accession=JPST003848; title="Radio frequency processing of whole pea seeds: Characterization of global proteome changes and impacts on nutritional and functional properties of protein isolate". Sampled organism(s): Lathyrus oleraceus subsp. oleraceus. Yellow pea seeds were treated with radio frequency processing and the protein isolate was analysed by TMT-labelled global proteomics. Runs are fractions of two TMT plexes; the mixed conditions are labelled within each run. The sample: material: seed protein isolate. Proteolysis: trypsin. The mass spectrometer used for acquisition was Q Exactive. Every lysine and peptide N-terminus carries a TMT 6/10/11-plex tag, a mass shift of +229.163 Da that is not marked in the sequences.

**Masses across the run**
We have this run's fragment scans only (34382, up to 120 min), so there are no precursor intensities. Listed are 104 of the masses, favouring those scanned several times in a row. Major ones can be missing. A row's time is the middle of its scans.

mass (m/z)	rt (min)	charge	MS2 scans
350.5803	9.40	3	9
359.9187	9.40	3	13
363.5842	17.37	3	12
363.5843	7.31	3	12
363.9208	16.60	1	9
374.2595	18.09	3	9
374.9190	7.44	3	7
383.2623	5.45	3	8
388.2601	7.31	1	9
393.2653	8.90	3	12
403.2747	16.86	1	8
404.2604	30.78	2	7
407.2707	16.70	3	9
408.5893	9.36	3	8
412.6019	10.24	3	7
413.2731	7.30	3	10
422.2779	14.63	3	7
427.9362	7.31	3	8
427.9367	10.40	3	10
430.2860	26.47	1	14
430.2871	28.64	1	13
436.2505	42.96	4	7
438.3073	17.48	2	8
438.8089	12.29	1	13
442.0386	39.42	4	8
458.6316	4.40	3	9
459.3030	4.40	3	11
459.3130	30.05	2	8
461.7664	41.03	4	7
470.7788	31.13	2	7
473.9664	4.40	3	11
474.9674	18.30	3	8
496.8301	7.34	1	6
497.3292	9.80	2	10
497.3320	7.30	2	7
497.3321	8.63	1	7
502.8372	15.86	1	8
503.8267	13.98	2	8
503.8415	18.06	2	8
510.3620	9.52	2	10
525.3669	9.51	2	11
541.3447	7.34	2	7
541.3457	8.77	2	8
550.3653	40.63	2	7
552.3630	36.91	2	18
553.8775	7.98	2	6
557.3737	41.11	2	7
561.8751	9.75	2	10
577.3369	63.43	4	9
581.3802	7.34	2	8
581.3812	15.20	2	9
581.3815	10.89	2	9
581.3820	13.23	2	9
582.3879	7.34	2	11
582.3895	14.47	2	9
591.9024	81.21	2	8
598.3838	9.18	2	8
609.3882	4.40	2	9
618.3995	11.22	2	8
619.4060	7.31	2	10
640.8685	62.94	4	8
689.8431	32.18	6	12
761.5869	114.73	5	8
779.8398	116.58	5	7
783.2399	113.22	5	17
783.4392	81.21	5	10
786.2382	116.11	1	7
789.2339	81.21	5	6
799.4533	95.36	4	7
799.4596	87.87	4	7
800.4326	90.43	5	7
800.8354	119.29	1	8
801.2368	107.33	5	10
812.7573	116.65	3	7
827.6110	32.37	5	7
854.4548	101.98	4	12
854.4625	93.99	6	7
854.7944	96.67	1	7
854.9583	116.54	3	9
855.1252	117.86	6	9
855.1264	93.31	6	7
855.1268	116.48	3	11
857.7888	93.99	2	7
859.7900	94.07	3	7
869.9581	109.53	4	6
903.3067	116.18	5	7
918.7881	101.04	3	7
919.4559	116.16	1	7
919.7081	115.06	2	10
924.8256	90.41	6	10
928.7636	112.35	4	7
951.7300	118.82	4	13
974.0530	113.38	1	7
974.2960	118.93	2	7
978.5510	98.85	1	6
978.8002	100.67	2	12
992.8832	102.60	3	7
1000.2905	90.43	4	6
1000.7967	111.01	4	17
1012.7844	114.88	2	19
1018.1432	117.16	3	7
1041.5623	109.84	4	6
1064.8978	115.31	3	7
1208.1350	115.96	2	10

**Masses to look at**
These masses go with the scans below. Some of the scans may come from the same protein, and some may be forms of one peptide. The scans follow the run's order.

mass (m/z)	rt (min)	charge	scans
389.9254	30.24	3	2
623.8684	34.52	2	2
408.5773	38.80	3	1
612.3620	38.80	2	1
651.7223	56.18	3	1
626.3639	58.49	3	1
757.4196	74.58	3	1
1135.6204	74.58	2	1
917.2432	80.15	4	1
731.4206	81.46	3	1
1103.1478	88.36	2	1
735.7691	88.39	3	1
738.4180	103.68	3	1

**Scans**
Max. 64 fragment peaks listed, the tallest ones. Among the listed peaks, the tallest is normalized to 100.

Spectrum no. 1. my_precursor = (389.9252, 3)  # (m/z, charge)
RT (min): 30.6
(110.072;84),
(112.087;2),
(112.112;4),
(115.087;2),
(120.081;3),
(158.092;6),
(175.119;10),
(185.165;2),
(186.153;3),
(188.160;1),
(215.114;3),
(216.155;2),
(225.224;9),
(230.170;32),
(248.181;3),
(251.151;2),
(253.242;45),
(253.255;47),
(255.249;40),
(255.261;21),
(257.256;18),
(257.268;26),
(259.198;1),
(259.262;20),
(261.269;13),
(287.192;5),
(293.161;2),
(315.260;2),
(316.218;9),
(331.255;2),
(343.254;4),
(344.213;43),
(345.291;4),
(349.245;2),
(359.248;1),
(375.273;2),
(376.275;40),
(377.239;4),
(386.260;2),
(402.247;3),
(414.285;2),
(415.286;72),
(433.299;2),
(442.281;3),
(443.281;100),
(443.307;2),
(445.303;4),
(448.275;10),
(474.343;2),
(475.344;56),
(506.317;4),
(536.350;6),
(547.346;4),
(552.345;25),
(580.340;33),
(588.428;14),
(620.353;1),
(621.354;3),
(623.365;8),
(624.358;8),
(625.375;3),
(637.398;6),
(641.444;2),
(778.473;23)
Top hit: GGVHIVK (very high)
Labelled peaks: 443.281: b3, 110.072: imm(H), 415.286: a3, 475.344: y2, 344.213: b2, 376.275: y1, 580.340: b4, 230.170: whole tag, 552.345: a4, 588.428: y3, 316.218: a2, 287.192: b1, 251.151: internal HI, 259.198: a1, 359.248: y1-NH3

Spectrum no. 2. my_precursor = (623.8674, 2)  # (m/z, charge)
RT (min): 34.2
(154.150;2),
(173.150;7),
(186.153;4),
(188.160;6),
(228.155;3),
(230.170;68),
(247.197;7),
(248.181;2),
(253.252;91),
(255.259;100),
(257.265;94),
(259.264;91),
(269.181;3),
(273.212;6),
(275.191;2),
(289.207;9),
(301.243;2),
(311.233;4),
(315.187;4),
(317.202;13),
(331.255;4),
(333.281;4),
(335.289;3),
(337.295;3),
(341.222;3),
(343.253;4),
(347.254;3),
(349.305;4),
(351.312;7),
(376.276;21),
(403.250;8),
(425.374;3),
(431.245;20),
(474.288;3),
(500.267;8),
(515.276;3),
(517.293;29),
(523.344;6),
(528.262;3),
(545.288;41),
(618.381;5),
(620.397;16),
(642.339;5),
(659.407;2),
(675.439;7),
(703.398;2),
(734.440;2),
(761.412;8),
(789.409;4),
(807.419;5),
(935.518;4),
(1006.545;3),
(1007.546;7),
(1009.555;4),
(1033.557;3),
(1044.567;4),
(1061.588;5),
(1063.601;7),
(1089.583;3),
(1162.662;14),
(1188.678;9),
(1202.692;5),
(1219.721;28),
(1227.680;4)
Top hit: not identified

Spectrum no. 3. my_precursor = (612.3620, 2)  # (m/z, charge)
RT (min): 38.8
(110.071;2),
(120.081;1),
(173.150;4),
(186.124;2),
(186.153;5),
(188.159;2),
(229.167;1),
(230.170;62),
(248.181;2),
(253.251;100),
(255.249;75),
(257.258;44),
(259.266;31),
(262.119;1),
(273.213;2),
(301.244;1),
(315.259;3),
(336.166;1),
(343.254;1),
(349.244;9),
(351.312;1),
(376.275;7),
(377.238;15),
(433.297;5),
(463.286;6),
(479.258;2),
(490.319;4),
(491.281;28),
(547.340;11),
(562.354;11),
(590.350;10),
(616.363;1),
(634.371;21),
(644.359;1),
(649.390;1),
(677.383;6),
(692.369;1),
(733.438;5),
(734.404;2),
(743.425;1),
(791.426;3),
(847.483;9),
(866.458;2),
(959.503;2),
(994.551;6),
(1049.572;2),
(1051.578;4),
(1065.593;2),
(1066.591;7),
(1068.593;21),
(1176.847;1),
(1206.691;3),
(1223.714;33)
Top hit: FNVSGGGK (very high)
Labelled peaks: 230.170: whole tag, 1223.714: parent, 491.281: b2, 634.371: y5, 377.238: b1, 547.340: y4, 562.354: a3, 590.350: b3, 847.483: y7, 349.244: a1, 376.275: y1, 463.286: a2, 677.383: b4, 733.438: y6, 433.297: y2, 490.319: y3, 791.426: b6, 734.404: b5, 616.363: y5-H2O, 120.081: imm(F), 649.390: a4

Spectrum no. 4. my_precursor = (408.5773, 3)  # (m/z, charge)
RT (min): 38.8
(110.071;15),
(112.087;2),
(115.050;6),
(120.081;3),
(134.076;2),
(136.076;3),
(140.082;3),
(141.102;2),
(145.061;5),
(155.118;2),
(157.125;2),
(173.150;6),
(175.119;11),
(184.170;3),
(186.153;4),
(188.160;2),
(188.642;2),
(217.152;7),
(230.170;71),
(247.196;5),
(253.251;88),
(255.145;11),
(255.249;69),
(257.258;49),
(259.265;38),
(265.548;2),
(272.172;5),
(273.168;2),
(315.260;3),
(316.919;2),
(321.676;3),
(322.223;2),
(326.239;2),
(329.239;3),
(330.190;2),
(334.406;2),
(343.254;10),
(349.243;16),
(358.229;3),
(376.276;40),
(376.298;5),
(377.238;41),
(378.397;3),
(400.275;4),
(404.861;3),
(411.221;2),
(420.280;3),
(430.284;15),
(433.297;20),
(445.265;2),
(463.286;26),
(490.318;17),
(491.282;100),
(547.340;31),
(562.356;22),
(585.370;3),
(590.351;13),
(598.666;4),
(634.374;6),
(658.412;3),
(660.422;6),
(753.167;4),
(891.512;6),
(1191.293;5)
The same neutral mass as scan 3, in a different charge state and at about the same time. Shared peaks include that scan's b1, b2, b3, y1, y2, y3, y4 and y5.
Top hit: FNVSGGGK (very high)
Labelled peaks: 491.282: b2, 230.170: whole tag, 377.238: b1, 376.276: y1, 547.340: y4, 463.286: a2, 562.356: a3, 433.297: y2, 490.318: y3, 349.243: a1, 590.351: b3, 217.152: y2++, 634.374: y5, 115.050: internal GG, 145.061: internal SG, 120.081: imm(F), 188.642: y1++

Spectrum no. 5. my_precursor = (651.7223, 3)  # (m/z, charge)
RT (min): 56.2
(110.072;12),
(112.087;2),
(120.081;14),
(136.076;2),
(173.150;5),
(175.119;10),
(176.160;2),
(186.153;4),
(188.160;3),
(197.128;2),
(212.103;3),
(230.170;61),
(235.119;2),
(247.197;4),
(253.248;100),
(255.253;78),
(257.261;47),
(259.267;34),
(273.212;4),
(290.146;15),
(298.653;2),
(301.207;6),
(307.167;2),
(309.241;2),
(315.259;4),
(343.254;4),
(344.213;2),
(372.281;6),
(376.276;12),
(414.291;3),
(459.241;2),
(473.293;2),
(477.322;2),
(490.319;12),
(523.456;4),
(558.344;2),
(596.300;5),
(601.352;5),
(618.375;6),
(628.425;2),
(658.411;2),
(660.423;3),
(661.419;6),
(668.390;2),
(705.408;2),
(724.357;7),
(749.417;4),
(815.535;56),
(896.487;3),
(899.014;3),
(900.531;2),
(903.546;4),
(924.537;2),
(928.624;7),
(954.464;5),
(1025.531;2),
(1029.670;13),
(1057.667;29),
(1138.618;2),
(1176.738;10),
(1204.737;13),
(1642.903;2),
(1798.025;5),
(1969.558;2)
Top hit: LKDIEFMQNK (very high)
Labelled peaks: 230.170: whole tag, 815.535: b3, 1057.667: b5, 120.081: imm(F), 1204.737: b6, 1029.670: a5, 490.319: y2, 376.276: y1, 1176.738: a6, 928.624: b4, 618.375: y3, 601.352: y3-NH3, 315.259: a1, 749.417: y4, 343.254: b1, 896.487: y5, 668.390: b7++, 1138.618: y7, 473.293: y2-NH3, 1025.531: y6

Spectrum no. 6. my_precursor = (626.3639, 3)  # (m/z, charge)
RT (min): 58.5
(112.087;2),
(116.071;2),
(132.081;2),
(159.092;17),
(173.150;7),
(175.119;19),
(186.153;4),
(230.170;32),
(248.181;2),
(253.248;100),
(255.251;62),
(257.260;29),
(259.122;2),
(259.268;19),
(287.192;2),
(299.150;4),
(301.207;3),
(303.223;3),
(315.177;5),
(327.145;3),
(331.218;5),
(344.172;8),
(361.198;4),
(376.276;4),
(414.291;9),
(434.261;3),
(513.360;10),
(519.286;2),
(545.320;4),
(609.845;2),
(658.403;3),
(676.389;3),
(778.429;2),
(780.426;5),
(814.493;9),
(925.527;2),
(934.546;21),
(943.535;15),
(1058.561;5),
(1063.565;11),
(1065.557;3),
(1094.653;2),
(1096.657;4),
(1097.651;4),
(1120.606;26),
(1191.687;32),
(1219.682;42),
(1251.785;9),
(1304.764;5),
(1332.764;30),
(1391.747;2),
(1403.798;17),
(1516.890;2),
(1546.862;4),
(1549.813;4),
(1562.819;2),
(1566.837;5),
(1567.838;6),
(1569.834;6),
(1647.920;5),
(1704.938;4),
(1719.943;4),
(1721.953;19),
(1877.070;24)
Top hit: TMKDEGVIALWR (very high)
Labelled peaks: 1219.682: b7, 1191.687: a7, 230.170: whole tag, 1332.764: b8, 1120.606: b6, 1877.070: parent, 934.546: b4, 175.119: y1, 159.092: imm(W), 1403.798: b9, 943.535: y8, 814.493: y7, 344.172: y2-NH3, 1058.561: y9, 331.218: b1, 1304.764: a8, 1546.862: y11, 361.198: y2, 545.320: y4, 658.403: y5, 434.261: a2, 303.223: a1, 1516.890: b10, 925.527: y8-H2O, 112.087: imm(R-NH3)

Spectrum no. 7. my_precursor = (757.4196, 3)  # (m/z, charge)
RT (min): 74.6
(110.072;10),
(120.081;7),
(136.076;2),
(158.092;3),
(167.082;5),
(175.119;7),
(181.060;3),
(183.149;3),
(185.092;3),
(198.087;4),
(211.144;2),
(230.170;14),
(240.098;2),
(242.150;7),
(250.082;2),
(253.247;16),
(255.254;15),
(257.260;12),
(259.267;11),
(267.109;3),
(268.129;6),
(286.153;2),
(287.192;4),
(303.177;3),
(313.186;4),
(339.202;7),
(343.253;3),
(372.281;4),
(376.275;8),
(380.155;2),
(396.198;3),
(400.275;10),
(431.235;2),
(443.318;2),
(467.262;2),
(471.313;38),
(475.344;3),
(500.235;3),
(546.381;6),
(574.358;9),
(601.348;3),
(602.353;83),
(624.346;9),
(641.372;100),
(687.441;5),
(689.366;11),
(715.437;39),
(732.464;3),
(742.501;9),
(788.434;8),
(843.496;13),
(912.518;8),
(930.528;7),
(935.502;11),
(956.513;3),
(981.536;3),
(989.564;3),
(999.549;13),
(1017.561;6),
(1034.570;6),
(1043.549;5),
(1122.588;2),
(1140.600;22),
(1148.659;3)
Top hit: GIAMLQSSLPSTVDPLQQR (very high)
Labelled peaks: 641.372: y5, 602.353: b4, 715.437: b5, 471.313: b3, 1140.600: y10, 230.170: whole tag, 999.549: b8-H2O, 843.496: b6, 400.275: b2, 574.358: a4, 624.346: y5-NH3, 912.518: b7-H2O, 175.119: y1, 339.202: internal PLQ, 930.528: b7, 242.150: internal LQ, 1017.561: b8, 167.082: internal PS-H2O, 687.441: a5, 1043.549: y9, 372.281: a2, 287.192: b1, 956.513: y8, 500.235: internal PSTVD, 185.092: internal PS, 989.564: a8, 303.177: y2, 183.149: internal LP-CO, 158.092: y1-NH3, 443.318: a3, 286.153: y2-NH3, 211.144: internal LP, 1122.588: y10-H2O, 467.262: internal PLQQ, 431.235: y3
Likely also present: LSSGDVFVIPAGHPVSVK (3+), giving 376.275: y1, 475.344: y2, 689.366: b5, 788.434: b6, 935.502: b7, 1034.570: b8

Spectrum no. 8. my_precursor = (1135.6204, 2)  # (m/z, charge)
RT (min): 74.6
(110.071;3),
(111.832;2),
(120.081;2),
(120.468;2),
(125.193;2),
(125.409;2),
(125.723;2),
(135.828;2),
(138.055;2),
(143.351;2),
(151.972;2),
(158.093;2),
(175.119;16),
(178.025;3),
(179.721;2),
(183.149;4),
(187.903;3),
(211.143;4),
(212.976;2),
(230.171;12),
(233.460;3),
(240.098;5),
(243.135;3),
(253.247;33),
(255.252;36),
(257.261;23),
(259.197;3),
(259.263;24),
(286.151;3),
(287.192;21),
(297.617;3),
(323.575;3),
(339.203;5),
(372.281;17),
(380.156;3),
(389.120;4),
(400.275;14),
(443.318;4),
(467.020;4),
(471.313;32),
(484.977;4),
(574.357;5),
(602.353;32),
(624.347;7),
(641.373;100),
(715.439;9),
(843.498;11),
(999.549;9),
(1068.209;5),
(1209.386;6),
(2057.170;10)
The same neutral mass as scan 7, at another charge and at about the same time. The peaks in common include scan 7's b1, b2, b3, b4, b5, b6, y1 and y5.
Top hit: GIAMLQSSLPSTVDPLQQR (high)
Labelled peaks: 641.373: y5, 602.353: b4, 471.313: b3, 287.192: b1, 372.281: a2, 175.119: y1, 400.275: b2, 230.171: whole tag, 843.498: b6, 715.439: b5, 999.549: b8-H2O, 624.347: y5-NH3, 339.203: internal PLQ, 574.357: a4, 183.149: internal LP-CO, 443.318: a3, 211.143: internal LP, 259.197: a1, 286.151: y2-NH3, 158.093: y1-NH3

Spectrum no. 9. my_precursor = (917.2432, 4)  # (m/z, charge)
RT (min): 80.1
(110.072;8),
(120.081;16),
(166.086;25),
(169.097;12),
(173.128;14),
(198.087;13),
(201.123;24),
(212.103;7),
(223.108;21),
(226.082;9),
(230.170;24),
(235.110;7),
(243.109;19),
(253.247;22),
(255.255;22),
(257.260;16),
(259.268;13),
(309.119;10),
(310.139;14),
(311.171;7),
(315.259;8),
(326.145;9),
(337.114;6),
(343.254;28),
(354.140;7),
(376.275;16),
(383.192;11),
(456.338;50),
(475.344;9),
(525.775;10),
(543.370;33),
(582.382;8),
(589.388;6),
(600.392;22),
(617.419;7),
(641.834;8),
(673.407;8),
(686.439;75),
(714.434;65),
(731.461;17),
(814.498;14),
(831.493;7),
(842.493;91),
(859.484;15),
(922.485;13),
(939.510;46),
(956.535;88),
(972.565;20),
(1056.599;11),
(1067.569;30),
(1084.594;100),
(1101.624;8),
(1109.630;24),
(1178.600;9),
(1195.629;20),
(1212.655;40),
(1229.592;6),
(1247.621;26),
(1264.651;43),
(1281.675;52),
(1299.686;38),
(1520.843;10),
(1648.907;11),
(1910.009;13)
Top hit: AITTGWLHPSINQFNPEPAVDFDTVPNVK (high)
Labelled peaks: 686.439: y4, 1109.630: b8, 230.170: whole tag, 972.565: b7, 376.275: y1, 120.081: imm(F), 859.484: b6, 1910.009: b15, 1648.907: b13, 1520.843: b12, 1178.600: y19-NH3++, 475.344: y2, 673.407: b5, 110.072: imm(H), 831.493: a6, 589.388: y3

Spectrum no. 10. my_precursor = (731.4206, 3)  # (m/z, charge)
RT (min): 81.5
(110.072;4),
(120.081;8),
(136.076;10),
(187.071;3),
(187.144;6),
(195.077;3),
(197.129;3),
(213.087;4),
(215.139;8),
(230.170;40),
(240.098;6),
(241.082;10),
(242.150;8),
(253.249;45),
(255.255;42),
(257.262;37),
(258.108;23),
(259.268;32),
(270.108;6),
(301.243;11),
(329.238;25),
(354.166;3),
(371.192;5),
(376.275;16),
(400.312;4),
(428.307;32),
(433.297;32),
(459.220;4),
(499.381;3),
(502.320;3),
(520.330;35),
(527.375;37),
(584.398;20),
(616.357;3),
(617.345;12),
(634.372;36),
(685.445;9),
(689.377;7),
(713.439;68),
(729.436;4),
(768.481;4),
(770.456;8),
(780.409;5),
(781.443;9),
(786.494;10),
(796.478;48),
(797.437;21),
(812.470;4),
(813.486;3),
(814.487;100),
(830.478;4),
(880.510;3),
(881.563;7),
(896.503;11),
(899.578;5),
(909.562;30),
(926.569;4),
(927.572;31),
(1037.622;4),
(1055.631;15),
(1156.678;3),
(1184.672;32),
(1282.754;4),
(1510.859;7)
Top hit: unknown

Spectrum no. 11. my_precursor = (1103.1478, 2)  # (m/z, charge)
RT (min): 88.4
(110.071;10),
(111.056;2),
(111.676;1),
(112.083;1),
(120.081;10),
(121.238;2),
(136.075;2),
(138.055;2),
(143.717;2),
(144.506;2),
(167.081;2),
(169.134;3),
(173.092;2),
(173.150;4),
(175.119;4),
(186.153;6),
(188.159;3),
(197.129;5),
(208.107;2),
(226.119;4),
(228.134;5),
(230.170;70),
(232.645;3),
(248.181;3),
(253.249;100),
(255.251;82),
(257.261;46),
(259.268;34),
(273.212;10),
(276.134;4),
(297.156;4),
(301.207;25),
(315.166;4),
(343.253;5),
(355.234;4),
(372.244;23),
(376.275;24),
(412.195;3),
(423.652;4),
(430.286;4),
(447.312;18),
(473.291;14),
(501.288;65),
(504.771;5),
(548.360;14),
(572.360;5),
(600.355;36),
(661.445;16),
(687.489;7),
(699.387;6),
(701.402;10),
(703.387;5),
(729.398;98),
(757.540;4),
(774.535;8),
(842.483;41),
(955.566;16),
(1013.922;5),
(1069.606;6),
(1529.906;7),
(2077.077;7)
Top hit: AAEVEILNSFQLLTAK (very high)
Labelled peaks: 729.398: b5, 230.170: whole tag, 501.288: b3, 842.483: b6, 600.355: b4, 301.207: b1, 376.275: y1, 372.244: b2, 447.312: y2, 661.445: y4, 955.566: b7, 548.360: y3, 473.291: a3, 273.212: a1, 701.402: a5, 120.081: imm(F), 774.535: y5, 1069.606: b8, 228.134: internal LN, 572.360: a4, 297.156: internal LNS-H2O, 276.134: internal FQ, 430.286: y2-NH3, 315.166: internal LNS, 355.234: internal QLL, 173.092: internal TA

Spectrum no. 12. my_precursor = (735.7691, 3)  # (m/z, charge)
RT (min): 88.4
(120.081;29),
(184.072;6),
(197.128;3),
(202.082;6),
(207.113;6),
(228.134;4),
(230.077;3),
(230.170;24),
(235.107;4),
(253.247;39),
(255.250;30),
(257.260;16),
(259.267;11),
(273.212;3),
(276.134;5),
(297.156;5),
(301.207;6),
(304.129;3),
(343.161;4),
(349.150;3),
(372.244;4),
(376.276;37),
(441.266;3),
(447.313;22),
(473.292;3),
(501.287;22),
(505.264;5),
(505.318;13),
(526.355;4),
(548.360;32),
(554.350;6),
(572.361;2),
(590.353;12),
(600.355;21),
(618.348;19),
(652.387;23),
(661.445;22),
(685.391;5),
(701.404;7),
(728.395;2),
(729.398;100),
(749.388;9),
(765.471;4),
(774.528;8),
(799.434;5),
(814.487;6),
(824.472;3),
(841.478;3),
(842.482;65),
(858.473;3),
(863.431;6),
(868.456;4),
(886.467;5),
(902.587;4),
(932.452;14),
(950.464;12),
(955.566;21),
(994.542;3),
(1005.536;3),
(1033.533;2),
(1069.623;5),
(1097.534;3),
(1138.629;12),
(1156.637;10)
Same neutral mass as scan 11, in a different charge state and at about the same time. Recurring here: that scan's b5, b6, b7, y1, y2, y3, y4 and y5.
Top hit: AAEVEILNSFQLLTAK (very high)
Labelled peaks: 729.398: b5, 842.482: b6, 376.276: y1, 548.360: y3, 120.081: imm(F), 230.170: whole tag, 447.313: y2, 661.445: y4, 501.287: b3, 955.566: b7, 600.355: b4, 1138.629: b9-H2O, 1156.637: b9, 774.528: y5, 701.404: a5, 202.082: internal NS, 301.207: b1, 207.113: internal SF-CO, 814.487: a6, 184.072: internal NS-H2O, 276.134: internal FQ, 228.134: internal LN, 902.587: y6, 372.244: b2, 235.107: internal SF, 473.292: a3, 824.472: b6-H2O, 273.212: a1, 349.150: internal NSF, 572.361: a4

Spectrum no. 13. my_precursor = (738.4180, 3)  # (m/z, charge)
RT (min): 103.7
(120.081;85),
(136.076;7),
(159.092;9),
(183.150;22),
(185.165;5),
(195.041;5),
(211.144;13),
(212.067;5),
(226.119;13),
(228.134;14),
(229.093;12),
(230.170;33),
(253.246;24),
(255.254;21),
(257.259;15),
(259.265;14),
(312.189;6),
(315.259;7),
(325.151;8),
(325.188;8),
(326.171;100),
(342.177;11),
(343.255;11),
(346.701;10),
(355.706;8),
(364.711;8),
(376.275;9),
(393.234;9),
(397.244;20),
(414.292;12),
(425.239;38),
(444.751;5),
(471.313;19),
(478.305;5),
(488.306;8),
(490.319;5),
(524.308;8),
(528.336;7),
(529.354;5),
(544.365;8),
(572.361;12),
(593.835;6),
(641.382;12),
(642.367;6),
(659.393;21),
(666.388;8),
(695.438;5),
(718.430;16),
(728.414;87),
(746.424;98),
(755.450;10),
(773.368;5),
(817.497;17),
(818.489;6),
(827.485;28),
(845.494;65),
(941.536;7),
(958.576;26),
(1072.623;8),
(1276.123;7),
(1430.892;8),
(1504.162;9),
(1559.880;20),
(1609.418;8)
Top hit: not identified

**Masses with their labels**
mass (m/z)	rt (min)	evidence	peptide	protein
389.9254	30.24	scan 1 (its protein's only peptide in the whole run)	GGVHIVK	Succinate--CoA ligase [ADP-forming] subunit beta, mitochondrial (A0A9D4W4K5) (rests on one peptide)
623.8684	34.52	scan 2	no label	-
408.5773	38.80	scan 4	FNVSGGGK	Obg-like ATPase 1 (A0A9D5BN33)
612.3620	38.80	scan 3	FNVSGGGK	Obg-like ATPase 1 (A0A9D5BN33)
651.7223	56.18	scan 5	LKDIEFMQNK	Obg-like ATPase 1 (A0A9D5BN33)
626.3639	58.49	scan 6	TMKDEGVIALWR	a variant or close relative of ADP/ATP translocase (A0A9D5AIV8)
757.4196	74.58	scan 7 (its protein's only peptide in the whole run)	GIAMLQSSLPSTVDPLQQR	Mitochondrial fission 1 protein (A0A9D5B7G4) (rests on one peptide)
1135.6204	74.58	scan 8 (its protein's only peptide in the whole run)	GIAMLQSSLPSTVDPLQQR	Mitochondrial fission 1 protein (A0A9D5B7G4) (rests on one peptide)
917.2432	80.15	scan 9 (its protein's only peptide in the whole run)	AITTGWLHPSINQFNPEPAVDFDTVPNVK	3-oxoacyl-[acyl-carrier-protein] synthase I, chloroplastic (A0A9D4VL38) (rests on one peptide)
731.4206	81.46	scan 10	no label	-
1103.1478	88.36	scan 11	AAEVEILNSFQLLTAK	Obg-like ATPase 1 (A0A9D5BN33)
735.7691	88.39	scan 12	AAEVEILNSFQLLTAK	Obg-like ATPase 1 (A0A9D5BN33)
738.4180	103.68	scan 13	no label	-

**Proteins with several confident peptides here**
- Scans 3, 4, 5, 11 and 12: 3 peptides of Obg-like ATPase 1 (KIW84_014590, A0A9D5BN33). These scans cover residues 156-165, 208-223 and 386-393 of its 394 residues.